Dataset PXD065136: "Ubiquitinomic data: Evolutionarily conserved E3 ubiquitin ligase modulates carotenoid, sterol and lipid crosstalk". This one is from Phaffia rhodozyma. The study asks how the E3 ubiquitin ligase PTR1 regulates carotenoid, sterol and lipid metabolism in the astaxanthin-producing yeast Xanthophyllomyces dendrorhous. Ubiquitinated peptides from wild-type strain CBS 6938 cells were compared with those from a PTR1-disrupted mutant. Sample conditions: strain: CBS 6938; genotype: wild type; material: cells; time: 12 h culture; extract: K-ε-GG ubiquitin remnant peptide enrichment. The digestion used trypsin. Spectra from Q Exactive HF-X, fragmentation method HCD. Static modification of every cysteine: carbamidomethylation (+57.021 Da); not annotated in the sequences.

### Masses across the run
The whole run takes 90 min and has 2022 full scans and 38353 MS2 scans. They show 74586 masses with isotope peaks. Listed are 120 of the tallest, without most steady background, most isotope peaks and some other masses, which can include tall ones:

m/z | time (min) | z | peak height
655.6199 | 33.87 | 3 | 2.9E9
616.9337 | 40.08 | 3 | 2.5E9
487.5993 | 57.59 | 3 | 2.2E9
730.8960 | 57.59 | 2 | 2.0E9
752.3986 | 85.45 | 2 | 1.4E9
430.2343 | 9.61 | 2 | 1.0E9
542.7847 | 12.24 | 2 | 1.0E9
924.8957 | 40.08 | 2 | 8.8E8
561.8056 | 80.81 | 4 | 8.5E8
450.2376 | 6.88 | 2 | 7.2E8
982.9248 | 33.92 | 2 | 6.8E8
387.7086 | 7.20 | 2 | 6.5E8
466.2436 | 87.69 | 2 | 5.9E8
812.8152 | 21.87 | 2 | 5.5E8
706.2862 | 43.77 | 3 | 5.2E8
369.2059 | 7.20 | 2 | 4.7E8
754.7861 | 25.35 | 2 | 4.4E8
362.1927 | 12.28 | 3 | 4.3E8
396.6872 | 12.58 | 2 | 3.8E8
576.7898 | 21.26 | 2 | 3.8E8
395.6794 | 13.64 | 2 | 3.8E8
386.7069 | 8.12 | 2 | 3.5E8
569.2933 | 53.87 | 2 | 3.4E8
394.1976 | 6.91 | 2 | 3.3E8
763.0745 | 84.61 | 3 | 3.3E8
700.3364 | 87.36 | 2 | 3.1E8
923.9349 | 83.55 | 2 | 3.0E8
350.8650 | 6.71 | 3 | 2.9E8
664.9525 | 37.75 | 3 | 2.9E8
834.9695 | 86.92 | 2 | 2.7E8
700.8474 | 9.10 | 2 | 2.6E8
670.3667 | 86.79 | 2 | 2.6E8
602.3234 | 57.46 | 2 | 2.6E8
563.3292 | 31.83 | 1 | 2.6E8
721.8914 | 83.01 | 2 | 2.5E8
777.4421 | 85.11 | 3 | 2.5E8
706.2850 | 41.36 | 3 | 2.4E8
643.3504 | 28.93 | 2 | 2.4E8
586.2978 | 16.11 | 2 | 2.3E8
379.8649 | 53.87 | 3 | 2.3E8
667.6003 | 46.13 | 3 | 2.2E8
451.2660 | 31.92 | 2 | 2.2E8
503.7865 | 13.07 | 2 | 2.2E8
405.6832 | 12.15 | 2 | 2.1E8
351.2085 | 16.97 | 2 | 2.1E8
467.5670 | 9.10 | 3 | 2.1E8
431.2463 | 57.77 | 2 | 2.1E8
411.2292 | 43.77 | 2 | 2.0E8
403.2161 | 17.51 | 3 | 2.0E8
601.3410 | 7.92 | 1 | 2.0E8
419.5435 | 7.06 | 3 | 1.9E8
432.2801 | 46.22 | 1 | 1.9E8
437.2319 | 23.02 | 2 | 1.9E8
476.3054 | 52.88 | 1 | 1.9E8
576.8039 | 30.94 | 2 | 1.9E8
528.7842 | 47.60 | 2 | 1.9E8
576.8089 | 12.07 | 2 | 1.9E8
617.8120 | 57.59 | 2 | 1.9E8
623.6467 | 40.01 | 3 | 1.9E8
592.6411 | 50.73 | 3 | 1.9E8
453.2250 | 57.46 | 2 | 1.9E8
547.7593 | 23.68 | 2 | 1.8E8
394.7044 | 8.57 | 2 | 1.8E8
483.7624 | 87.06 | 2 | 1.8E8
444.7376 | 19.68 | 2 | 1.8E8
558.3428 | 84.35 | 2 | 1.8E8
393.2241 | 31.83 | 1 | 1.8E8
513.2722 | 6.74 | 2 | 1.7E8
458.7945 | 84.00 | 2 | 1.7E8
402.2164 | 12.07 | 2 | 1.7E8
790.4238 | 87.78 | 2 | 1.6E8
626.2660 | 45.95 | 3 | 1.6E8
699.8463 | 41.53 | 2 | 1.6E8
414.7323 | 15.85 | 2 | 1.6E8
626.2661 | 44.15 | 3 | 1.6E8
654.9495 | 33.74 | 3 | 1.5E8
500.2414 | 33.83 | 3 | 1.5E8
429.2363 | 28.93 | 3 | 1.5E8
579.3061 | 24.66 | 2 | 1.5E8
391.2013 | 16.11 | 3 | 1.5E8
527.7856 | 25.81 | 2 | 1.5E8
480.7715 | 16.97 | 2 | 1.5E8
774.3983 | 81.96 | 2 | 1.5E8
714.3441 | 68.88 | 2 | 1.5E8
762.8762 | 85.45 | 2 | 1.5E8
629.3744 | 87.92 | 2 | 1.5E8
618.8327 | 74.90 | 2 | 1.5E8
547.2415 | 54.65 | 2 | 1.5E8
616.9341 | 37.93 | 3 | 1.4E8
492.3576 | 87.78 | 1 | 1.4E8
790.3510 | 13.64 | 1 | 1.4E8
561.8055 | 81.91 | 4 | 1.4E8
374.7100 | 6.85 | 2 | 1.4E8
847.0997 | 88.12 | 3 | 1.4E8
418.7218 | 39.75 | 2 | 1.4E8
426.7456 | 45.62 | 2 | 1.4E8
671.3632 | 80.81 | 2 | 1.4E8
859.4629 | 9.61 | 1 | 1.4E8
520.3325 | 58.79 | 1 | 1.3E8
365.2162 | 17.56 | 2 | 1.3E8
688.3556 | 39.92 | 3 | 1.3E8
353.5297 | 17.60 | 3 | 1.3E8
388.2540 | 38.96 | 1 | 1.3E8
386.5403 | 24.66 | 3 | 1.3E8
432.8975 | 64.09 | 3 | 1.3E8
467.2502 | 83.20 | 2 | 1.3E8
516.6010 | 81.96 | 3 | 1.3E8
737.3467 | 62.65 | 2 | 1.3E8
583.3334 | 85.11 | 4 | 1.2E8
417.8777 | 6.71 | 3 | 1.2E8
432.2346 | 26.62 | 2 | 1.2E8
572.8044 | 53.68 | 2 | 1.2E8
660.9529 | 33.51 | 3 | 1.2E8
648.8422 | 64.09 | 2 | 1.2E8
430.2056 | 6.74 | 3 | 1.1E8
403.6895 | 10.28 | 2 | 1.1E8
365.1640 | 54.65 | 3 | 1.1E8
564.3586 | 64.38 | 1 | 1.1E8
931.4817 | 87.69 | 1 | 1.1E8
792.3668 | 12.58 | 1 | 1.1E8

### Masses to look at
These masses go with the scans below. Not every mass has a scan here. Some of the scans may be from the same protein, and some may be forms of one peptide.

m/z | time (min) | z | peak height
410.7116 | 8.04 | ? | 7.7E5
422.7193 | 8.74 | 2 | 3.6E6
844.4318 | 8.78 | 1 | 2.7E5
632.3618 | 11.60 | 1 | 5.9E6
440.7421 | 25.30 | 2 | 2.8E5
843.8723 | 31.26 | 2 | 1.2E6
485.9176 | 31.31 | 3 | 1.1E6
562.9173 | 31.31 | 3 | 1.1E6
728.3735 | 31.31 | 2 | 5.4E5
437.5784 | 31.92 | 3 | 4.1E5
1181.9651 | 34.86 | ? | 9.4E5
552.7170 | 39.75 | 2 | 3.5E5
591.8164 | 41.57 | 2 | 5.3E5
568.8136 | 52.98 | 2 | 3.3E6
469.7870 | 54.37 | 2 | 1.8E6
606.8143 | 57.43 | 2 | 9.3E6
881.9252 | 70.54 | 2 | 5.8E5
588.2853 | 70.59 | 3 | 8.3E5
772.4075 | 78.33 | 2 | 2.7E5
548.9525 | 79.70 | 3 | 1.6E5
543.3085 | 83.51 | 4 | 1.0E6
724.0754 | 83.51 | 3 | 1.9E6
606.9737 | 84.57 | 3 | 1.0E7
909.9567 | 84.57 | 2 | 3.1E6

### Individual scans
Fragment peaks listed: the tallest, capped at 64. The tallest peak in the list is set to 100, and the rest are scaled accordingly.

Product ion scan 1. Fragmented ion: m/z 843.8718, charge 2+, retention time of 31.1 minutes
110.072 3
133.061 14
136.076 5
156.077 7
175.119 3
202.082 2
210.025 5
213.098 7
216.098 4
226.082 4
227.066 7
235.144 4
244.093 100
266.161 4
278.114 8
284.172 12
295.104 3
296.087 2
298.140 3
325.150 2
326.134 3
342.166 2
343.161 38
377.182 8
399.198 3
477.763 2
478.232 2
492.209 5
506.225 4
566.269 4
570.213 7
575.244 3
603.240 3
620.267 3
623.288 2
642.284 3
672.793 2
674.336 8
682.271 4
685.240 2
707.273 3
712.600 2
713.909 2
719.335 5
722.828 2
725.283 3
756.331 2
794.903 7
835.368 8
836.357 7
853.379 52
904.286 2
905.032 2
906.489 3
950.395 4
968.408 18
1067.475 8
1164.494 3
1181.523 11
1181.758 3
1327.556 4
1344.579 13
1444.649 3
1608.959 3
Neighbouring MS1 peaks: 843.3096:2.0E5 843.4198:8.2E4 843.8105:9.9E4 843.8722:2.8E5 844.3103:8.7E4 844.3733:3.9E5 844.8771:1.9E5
Sequence: DQVYNVDPNNEDHK
Probability: 99%
Alternative assignments: none
Explained peaks: H immonium (110.072), Y immonium (136.076), a2 (216.098), b2-H2O (226.082), b2-NH3 (227.066), b2 (244.093), y2-H2O (266.161), int. YN (278.114), y2 (284.172), b3-H2O (325.150), b3-NH3 (326.134), b3 (343.161), int. VYN (377.182), y3 (399.198), a4 (478.232), int. YNVD (492.209), b4 (506.225), int. PNNED (570.213), b5-NH3 (603.240), b5 (620.267), y5 (642.284), y11 2+ (672.793), int. PNNEDH (707.273), b6 (719.335), y6 (756.331), y7-NH3 (836.357), y7 (853.379), y8-H2O (950.395), y8 (968.408), y9 (1067.475), y10-NH3 (1164.494), y10 (1181.523), y11-NH3 (1327.556), y11 (1344.579)

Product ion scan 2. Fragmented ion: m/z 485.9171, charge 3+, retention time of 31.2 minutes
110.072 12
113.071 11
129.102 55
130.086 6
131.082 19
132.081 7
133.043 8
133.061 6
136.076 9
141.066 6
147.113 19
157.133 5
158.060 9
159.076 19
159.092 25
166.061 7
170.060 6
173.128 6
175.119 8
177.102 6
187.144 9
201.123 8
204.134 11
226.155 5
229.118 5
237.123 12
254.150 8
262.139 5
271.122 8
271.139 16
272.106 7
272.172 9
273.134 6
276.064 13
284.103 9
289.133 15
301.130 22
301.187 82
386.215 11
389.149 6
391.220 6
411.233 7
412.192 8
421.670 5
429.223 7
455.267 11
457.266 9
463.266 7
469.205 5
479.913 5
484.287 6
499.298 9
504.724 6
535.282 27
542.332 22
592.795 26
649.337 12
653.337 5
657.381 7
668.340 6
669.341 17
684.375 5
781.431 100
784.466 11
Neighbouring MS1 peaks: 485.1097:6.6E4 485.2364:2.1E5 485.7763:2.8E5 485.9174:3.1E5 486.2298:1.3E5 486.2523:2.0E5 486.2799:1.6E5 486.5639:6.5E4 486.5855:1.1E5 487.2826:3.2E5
Sequence: GTLDCKPNAINPR
Probability: 99%
Alternative assignments: none
Explained peaks: a2 (131.082), C(cam) immonium (133.043), b2-H2O (141.066), b2 (159.076), y1 (175.119), b3-H2O (254.150), y2 (272.172), y3 (386.215), int. LDC (389.149), y7 2+ (391.220), int. KPNA (411.233), y8 2+ (455.267), precursor-H2O 3+ (479.913), y4 (499.298), y9 2+ (535.282), b11 2+ (592.795), y11 2+ (649.337), y6 (684.375), y7 (781.431)

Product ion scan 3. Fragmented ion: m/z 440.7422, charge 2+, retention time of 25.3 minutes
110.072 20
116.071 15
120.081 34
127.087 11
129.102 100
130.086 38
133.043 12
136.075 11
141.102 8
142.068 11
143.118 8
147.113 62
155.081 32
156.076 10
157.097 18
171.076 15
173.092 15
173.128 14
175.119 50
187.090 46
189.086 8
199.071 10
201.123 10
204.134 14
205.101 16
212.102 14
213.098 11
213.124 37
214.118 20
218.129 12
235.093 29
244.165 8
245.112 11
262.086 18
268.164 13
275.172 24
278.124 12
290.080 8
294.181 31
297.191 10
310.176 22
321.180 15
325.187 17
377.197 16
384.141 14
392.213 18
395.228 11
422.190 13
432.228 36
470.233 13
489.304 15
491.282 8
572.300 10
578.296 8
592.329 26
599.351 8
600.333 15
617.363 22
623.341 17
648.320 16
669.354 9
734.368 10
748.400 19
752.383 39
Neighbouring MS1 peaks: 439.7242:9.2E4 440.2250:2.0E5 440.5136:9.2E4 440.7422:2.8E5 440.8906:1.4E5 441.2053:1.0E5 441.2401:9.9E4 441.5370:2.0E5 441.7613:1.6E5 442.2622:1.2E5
Sequence: KEDLTFK
Probability: 99%
Alternative assignments: none
Explained peaks: F immonium (120.081), y1-H2O (129.102), y1-NH3 (130.086), y1 (147.113), y2 (294.181), y3 (395.228), precursor-NH3 2+ (432.228), y4-NH3 (491.282), y5 (623.341), b6 (734.368), y6 (752.383)

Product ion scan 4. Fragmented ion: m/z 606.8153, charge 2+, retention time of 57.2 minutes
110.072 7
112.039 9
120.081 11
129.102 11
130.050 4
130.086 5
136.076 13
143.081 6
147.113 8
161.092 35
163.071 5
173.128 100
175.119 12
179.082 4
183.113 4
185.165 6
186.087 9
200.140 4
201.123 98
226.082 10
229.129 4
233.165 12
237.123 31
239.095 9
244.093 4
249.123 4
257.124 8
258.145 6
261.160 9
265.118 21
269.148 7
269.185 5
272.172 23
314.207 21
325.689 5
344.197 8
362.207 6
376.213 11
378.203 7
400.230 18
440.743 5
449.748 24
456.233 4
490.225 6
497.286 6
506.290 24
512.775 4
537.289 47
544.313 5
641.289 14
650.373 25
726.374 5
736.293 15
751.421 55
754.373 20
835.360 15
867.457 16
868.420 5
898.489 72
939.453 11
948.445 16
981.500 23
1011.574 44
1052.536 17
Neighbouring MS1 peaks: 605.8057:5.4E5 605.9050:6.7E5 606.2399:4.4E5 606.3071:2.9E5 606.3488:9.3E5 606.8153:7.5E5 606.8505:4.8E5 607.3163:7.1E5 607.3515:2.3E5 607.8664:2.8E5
Sequence: SSLSHELIGGAAA
Probability: 75%
Alternative assignments: none of these (prob. 25%)
Explained peaks: H immonium (110.072), y2-H2O (143.081), y2 (161.092), b6 (641.289), a7 (726.374), b7 (754.373), b8 (867.457), b10 (981.500), b11 (1052.536)

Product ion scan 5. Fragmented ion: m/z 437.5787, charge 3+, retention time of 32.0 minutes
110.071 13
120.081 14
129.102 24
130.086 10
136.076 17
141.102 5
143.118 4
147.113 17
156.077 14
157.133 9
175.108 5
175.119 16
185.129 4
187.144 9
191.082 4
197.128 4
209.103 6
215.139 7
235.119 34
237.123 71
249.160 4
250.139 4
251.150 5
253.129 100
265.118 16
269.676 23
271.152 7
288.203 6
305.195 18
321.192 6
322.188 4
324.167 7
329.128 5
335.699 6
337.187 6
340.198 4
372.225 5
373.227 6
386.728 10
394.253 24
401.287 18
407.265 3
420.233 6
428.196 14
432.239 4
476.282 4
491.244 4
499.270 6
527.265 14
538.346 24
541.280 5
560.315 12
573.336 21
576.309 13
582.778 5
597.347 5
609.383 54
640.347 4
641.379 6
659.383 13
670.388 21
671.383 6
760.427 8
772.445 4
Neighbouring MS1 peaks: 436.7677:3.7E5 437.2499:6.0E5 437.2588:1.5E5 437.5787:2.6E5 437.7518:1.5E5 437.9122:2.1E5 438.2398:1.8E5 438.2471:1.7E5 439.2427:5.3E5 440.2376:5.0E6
Sequence: KAIQDNPHLFK
Probability: 90%
Alternative assignments: none
Explained peaks: H immonium (110.071), F immonium (120.081), y1-H2O (129.102), y1-NH3 (130.086), y1 (147.113), y5 2+ (321.192), y3 (407.265), y8-NH3 2+ (491.244), y5 (641.379)
Another precursor seems to contribute: TYAHLLR [z=2] - y1 (175.119), b2 (265.118), y2 (288.203), y3 (401.287), y4 (538.346), y5 (609.383), y6 (772.445)

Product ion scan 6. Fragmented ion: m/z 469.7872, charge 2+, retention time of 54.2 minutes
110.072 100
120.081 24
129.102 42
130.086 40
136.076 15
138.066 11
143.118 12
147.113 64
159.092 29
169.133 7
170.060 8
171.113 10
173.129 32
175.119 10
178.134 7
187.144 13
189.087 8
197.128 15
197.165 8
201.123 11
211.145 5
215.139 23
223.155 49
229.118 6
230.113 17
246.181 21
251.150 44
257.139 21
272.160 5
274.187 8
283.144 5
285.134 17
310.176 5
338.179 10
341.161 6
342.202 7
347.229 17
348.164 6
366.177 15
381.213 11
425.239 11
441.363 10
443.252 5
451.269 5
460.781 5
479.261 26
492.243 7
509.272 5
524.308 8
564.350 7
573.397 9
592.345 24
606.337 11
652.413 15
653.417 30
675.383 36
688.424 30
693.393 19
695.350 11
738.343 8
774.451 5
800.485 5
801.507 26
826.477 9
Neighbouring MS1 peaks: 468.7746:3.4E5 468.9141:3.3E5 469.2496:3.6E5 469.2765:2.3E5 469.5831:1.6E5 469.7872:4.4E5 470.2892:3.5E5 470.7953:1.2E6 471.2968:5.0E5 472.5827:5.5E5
Sequence: HLDLLTVK
Probability: 99%
Alternative assignments: none
Explained peaks: H immonium (110.072), y1-H2O (129.102), y1-NH3 (130.086), y1 (147.113), int. TV-CO (173.129), int. LT-CO (187.144), int. LT-H2O (197.128), int. TV (201.123), int. LT (215.139), a2 (223.155), int. LD (229.118), y2 (246.181), b2 (251.150), a3 (338.179), int. LDL (342.202), y3 (347.229), b3-H2O (348.164), b3 (366.177), int. DLLT (443.252), a4 (451.269), precursor-H2O 2+ (460.781), b4 (479.261), a5 (564.350), y5 (573.397), b5 (592.345), b6-H2O (675.383), y6 (688.424), b6 (693.393), b7-H2O (774.451), y7 (801.507)

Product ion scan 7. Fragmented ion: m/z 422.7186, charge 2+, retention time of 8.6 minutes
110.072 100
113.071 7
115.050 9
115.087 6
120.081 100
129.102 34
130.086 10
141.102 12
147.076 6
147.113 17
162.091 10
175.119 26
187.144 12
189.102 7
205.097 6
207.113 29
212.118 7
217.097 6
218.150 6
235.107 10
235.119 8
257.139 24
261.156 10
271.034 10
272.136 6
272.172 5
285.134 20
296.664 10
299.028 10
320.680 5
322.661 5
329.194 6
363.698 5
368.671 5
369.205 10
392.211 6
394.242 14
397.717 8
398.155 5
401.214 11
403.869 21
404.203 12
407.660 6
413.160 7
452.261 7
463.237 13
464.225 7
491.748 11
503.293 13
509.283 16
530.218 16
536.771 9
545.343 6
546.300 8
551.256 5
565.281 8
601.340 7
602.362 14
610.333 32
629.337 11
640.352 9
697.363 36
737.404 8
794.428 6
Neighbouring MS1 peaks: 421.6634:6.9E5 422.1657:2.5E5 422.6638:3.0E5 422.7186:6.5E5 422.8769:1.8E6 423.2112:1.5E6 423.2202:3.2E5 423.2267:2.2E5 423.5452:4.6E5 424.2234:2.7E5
Sequence: FSTGPHAK
Probability: 99%
Alternative assignments: none
Explained peaks: H immonium (110.072), F immonium (120.081), y1-H2O (129.102), y1-NH3 (130.086), y1 (147.113), a2 (207.113), b2-H2O (217.097), y2 (218.150), b2 (235.107), int. PH (235.119), y6-H2O 2+ (296.664), y4 (452.261), y5 (509.283), y6 (610.333), y7 (697.363)

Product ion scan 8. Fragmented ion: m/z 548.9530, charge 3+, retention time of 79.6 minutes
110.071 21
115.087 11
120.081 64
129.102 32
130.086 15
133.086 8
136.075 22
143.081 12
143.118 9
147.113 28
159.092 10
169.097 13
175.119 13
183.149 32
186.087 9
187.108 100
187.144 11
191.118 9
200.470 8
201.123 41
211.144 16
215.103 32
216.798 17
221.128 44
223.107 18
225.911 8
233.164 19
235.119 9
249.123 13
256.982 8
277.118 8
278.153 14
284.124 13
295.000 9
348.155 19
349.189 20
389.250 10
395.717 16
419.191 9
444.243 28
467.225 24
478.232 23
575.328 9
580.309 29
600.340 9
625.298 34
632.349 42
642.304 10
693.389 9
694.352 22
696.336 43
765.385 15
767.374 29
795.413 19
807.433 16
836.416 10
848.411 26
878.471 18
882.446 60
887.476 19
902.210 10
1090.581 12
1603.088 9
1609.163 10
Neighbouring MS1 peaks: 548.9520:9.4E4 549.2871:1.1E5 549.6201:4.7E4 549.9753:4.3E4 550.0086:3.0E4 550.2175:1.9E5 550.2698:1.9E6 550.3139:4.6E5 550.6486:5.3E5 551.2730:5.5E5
Sequence: LSHELIGGAAAFEAMK
Probability: 99%
Alternative assignments: none
Explained peaks: H immonium (110.071), F immonium (120.081), y1-H2O (129.102), y1-NH3 (130.086), y1 (147.113), int. GGA (186.087), b2 (201.123), y2 (278.153), int. AFE (348.155), y3 (349.189), int. AAFE (419.191), b4 (467.225), y4 (478.232), b5 (580.309), y5 (625.298), b6 (693.389), y6 (696.336), y7 (767.374), b8 (807.433), b9 (878.471)

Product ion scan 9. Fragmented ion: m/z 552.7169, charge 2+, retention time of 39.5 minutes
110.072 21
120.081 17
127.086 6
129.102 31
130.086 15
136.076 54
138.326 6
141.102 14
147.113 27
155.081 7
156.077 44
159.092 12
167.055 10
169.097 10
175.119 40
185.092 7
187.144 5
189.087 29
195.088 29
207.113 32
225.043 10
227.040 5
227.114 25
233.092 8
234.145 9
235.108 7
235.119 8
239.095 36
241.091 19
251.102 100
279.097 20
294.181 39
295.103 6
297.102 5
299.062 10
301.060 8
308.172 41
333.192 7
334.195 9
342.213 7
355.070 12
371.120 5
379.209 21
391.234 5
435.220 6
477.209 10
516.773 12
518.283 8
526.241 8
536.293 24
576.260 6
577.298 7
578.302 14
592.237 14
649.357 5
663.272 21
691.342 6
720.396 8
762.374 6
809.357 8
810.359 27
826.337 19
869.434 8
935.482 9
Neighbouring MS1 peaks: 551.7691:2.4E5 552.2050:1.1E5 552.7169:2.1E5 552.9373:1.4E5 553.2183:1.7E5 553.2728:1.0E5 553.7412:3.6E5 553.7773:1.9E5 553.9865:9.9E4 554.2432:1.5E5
Sequence: DYYADSYAH
Probability: 99%
Alternative assignments: none
Explained peaks: H immonium (110.072), Y immonium (136.076), y1 (156.077), y2 (227.114), a2 (251.102), b2 (279.097), y4 (477.209), y5 (592.237), y6 (663.272), y7 (826.337)

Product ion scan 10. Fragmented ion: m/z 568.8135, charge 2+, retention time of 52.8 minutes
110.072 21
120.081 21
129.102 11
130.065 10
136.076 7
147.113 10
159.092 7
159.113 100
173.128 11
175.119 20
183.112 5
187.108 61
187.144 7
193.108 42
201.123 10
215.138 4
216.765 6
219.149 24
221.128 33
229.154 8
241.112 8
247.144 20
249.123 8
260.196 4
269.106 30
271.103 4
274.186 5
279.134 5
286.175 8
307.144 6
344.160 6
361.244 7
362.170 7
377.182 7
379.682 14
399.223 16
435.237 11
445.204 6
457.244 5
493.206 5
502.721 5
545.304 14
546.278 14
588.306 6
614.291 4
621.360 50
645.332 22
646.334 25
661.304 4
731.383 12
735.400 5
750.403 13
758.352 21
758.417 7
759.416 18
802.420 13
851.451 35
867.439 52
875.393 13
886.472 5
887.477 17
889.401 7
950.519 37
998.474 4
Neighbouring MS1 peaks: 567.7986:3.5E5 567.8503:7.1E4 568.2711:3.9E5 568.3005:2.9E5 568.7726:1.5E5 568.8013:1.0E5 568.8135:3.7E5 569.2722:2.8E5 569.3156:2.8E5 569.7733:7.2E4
Sequence: SVVTEPYTIK
Probability: 99%
Alternative assignments: none
Explained peaks: y1-H2O (129.102), Y immonium (136.076), y1 (147.113), a2 (159.113), b2 (187.108), y2 (260.196), b3 (286.175), int. PYT-H2O (344.160), y3 (361.244), int. PYT (362.170), y5 (621.360), y6 (750.403), y7 (851.451), y8 (950.519)
Another precursor seems to contribute: TFQLGGQEVR [z=2] - y1 (175.119), b2 (249.123), y2 (274.186), b3 (377.182), y5 (588.306), y6 (645.332), y7 (758.417), y8 (886.472)

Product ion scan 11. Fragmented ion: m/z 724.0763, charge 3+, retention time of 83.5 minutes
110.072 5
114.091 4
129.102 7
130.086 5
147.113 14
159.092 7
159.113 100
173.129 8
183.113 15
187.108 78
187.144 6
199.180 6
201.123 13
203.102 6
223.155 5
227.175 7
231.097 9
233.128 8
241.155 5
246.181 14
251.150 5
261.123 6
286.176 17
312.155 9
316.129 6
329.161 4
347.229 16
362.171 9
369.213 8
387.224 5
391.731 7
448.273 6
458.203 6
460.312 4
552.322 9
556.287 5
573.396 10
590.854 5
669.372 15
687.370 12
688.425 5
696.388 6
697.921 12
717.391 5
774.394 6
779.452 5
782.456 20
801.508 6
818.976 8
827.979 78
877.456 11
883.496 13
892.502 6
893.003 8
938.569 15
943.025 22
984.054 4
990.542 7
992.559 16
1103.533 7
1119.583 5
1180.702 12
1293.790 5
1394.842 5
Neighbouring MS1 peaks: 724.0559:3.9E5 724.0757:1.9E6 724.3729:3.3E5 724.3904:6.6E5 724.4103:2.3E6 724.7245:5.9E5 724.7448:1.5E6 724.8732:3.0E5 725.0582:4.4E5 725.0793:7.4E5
Relative to scan 10, this peptide measures about 1033.59 Da heavier. The peaks in common include that scan's b2, b3 and y1. Shifted by that mass: that scan's y2 to 1293.790 (y10 here), y3 to 1394.842 (y11 here).
Sequence: SVVTEPYTIK[GG]HLDLLTVK
Probability: 99%
Alternative assignments: none
Explained peaks: H immonium (110.072), y1-H2O (129.102), y1-NH3 (130.086), y1 (147.113), a2 (159.113), int. VT-CO (173.129), int. VT-H2O (183.113), b2 (187.108), int. LL-CO (199.180), int. VT (201.123), int. TE-CO (203.102), int. LL (227.175), int. TE (231.097), int. PY-CO (233.128), y2 (246.181), int. PY (261.123), b3 (286.176), y3 (347.229), int. PYT (362.171), b4-H2O (369.213), b4 (387.224), y4 (460.312), y5 (573.396), y9 2+ (590.854), y6 (688.425), y11 2+ (697.921), int. PYTIK[GG] (717.391), y12 2+ (779.452), y7 (801.508), y13-H2O 2+ (818.976), y13 2+ (827.979), y14-H2O 2+ (883.496), y14 2+ (892.502), y14 2+ M+1 (893.003), y8 (938.569), y15 2+ (943.025), y16-NH3 2+ (984.054), y16 2+ (992.559), y9 (1180.702), y10 (1293.790), y11 (1394.842)
Another precursor seems to contribute: HIAAYLLLATGGNTSPSAADVK [z=3] - b2 (251.150), b5 (556.287), b6 (669.372), y7 (687.370), y8 (774.394), b7 (782.456), y12 (1103.533)

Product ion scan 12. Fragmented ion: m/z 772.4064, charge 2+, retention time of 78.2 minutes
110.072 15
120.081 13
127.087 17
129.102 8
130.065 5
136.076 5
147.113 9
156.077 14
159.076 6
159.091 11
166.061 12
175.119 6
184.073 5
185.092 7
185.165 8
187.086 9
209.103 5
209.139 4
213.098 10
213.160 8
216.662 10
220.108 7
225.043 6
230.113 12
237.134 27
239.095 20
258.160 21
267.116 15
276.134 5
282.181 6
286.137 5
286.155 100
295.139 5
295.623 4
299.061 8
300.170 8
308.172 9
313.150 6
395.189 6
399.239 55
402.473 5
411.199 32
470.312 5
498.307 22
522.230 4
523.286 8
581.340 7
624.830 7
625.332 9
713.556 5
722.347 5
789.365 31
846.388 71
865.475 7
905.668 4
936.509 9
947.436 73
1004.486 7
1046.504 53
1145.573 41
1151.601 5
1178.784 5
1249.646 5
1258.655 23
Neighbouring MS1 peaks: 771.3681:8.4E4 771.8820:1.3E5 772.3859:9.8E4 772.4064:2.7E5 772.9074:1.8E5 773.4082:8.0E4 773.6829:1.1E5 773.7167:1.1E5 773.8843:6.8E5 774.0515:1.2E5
Sequence: VWIVVTGPCTNAAR
Probability: 99%
Alternative assignments: none
Explained peaks: int. TG (159.076), W immonium (159.091), y1 (175.119), int. IV-CO (185.165), int. IV (213.160), a2 (258.160), b2 (286.155), int. WI (300.170), y7 2+ (395.189), b3 (399.239), a4 (470.312), b4 (498.307), y7 (789.365), y8 (846.388), y9 (947.436), y10 (1046.504), y11 (1145.573), y12 (1258.655)

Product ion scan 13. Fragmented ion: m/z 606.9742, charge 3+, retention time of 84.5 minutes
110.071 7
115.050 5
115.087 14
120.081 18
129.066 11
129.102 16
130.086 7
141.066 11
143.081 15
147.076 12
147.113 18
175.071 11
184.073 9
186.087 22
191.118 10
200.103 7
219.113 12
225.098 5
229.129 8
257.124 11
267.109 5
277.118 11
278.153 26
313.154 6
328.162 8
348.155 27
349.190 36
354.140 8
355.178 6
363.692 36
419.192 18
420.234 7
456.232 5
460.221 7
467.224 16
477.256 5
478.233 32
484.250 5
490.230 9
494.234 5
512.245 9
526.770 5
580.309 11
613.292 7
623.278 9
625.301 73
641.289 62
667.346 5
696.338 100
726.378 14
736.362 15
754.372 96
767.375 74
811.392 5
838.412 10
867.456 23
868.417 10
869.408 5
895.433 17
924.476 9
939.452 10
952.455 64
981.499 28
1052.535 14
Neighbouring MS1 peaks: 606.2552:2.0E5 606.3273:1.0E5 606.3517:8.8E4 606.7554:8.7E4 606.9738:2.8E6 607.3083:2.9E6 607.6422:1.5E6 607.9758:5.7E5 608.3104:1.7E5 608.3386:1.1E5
Compared with scan 8, the neutral mass is about 174.06 Da heavier. Shared peaks include that scan's y1, y2, y3, y4, y5, y6 and y7. Shifted by that mass: that scan's b4 to 641.289 (b6 here), b5 to 754.372 (b7 here), b6 to 867.456 (b8 here), b8 to 981.499 (b10 here), b9 to 1052.535 (b11 here).
Sequence: SSLSHELIGGAAAFEAMK
Probability: 99%
Alternative assignments: none
Explained peaks: H immonium (110.071), int. GG (115.050), int. AA-CO (115.087), F immonium (120.081), int. GA (129.066), y1-H2O (129.102), y1-NH3 (130.086), int. AA (143.081), a2 (147.076), y1 (147.113), b2 (175.071), int. GGA (186.087), int. AF-CO (191.118), int. GAA (200.103), int. AF (219.113), int. SH (225.098), int. GGAA (257.124), int. HE (267.109), int. FE (277.118), y2 (278.153), y5 2+ (313.154), int. AFE (348.155), y3 (349.190), int. SHE (354.140), int. AAFE (419.192), y4-H2O (460.221), int. LSHE (467.224), y4 (478.233), a5 (484.250), b5-H2O (494.234), b5 (512.245), b11 2+ (526.770), a6 (613.292), b6-H2O (623.278), y5 (625.301), b6 (641.289), y6 (696.338), a7 (726.378), b7-H2O (736.362), b7 (754.372), y7 (767.375), y8 (838.412), b8 (867.456), y9 (895.433), b9 (924.476), y10 (952.455), b10 (981.499), b11 (1052.535)

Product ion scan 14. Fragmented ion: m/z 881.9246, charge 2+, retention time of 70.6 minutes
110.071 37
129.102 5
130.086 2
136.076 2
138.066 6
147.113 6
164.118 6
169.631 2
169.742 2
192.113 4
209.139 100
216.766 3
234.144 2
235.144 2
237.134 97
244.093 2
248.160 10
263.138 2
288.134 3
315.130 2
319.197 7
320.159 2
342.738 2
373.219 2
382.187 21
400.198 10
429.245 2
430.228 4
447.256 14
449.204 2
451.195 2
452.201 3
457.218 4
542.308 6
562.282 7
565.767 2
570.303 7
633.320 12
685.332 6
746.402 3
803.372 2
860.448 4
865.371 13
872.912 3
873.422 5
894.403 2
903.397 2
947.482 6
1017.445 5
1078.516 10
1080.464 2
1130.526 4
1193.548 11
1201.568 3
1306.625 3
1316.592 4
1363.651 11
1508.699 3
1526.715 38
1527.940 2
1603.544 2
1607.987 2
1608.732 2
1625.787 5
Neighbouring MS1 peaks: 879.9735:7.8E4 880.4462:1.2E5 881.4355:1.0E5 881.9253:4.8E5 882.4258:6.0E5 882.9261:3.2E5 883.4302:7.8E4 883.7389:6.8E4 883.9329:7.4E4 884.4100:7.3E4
Sequence: HVYGIDMSNIADQATK
Probability: 99%
Alternative assignments: none
Explained peaks: H immonium (110.071), y1-H2O (129.102), y1-NH3 (130.086), Y immonium (136.076), y1 (147.113), a2 (209.139), int. VY-CO (235.144), b2 (237.134), int. DQ (244.093), y2 (248.160), int. VY (263.138), int. ADQ (315.130), y3 (319.197), int. VYG (320.159), b3-H2O (382.187), b3 (400.198), y4-H2O (429.245), y4-NH3 (430.228), y4 (447.256), int. YGID (449.204), b8 2+ (452.201), b4 (457.218), a5 (542.308), y5 (562.282), b10 2+ (565.767), b5 (570.303), y6 (633.320), b6 (685.332), y7 (746.402), y8 (860.448), precursor-H2O 2+ (872.912), b8 (903.397), y9 (947.482), b9 (1017.445), y10 (1078.516), b10 (1130.526), y11 (1193.548), b11 (1201.568), y12 (1306.625), b12 (1316.592), y13 (1363.651), y14-H2O (1508.699), y14 (1526.715), y15 (1625.787)

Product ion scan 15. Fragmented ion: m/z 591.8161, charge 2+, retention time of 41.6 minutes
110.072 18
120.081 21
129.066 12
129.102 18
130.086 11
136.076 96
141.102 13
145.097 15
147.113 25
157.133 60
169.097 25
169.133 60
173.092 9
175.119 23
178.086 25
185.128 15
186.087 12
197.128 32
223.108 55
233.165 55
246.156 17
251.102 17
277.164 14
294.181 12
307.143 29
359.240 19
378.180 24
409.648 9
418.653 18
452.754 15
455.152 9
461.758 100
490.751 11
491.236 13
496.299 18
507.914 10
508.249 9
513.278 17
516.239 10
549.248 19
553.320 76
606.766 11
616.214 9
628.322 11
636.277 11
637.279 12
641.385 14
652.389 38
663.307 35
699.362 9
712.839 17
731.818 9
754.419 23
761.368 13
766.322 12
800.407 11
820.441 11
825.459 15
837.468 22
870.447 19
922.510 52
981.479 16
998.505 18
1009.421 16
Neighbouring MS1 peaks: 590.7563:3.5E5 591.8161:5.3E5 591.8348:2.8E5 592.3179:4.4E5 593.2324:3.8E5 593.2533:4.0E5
Sequence: AIQDNPHLFK
Probability: 99%
Alternative assignments: none
Explained peaks: H immonium (110.072), F immonium (120.081), y1-H2O (129.102), y1-NH3 (130.086), y1 (147.113), a2 (157.133), b2 (185.128), y2 (294.181), y8-H2O 2+ (490.751), y7 (870.447), y8-NH3 (981.479), y8 (998.505)
Another precursor seems to contribute: FIPALQGAHTK [z=2] - y5 (513.278), y7 (754.419), y8 (825.459), y9 (922.510)

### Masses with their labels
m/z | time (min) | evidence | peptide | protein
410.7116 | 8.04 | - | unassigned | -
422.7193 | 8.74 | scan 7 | FSTGPHAK | type I protein arginine methyltransferase (A0A0F7SIC6)
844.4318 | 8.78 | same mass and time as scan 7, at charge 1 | FSTGPHAK | type I protein arginine methyltransferase (A0A0F7SIC6)
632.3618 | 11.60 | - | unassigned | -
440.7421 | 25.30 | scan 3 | KEDLTFK | type I protein arginine methyltransferase (A0A0F7SIC6)
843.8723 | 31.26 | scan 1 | DQVYNVDPNNEDHK | Phosphoglycerate mutase family (A0A0F7ST92)
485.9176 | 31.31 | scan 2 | GTLDCKPNAINPR | type I protein arginine methyltransferase (A0A0F7SIC6)
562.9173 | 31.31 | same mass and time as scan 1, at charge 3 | DQVYNVDPNNEDHK | Phosphoglycerate mutase family (A0A0F7ST92)
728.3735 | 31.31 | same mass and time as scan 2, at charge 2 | GTLDCKPNAINPR | type I protein arginine methyltransferase (A0A0F7SIC6)
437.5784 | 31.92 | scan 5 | KAIQDNPHLFK | type I protein arginine methyltransferase (A0A0F7SIC6)
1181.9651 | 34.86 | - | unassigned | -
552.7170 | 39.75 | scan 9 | DYYADSYAH | type I protein arginine methyltransferase (A0A0F7SIC6)
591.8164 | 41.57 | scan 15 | AIQDNPHLFK | type I protein arginine methyltransferase (A0A0F7SIC6)
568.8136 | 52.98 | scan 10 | SVVTEPYTIK | type I protein arginine methyltransferase (A0A0F7SIC6)
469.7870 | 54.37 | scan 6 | HLDLLTVK | type I protein arginine methyltransferase (A0A0F7SIC6)
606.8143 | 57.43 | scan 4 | SSLSHELIGGAAA (uncertain) | Phosphoglycerate mutase family (A0A0F7ST92), if the peptide is right
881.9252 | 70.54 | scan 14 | HVYGIDMSNIADQATK | type I protein arginine methyltransferase (A0A0F7SIC6)
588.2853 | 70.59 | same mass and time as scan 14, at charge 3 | HVYGIDMSNIADQATK | type I protein arginine methyltransferase (A0A0F7SIC6)
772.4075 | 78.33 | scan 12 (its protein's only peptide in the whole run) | VWIVVTGPCTNAAR | Predicted inosine-uridine preferring nucleoside hydrolase (A0A0F7SPX2) (rests on one peptide)
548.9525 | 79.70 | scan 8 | LSHELIGGAAAFEAMK | Phosphoglycerate mutase family (A0A0F7ST92)
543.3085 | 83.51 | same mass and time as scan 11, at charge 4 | SVVTEPYTIK[GG]HLDLLTVK | type I protein arginine methyltransferase (A0A0F7SIC6)
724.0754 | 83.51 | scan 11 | SVVTEPYTIK[GG]HLDLLTVK | type I protein arginine methyltransferase (A0A0F7SIC6)
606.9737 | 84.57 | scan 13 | SSLSHELIGGAAAFEAMK | Phosphoglycerate mutase family (A0A0F7ST92)
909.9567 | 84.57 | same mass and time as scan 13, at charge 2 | SSLSHELIGGAAAFEAMK | Phosphoglycerate mutase family (A0A0F7ST92)

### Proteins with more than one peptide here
- Scans 1, 8 and 13: 3 peptides of Phosphoglycerate mutase family (A0A0F7ST92, Phaffia rhodozyma). These scans cover residues 10-41 of its 103 residues. Scan 4 may belong here too.
- Scans 2, 3, 5, 6, 7, 9, 10, 11, 14 and 15: 10 peptides of type I protein arginine methyltransferase (A0A0F7SIC6, Phaffia rhodozyma). These scans cover residues 24-32, 51-61, 86-101, 217-241, 274-281 and 306-318 of its 347 residues.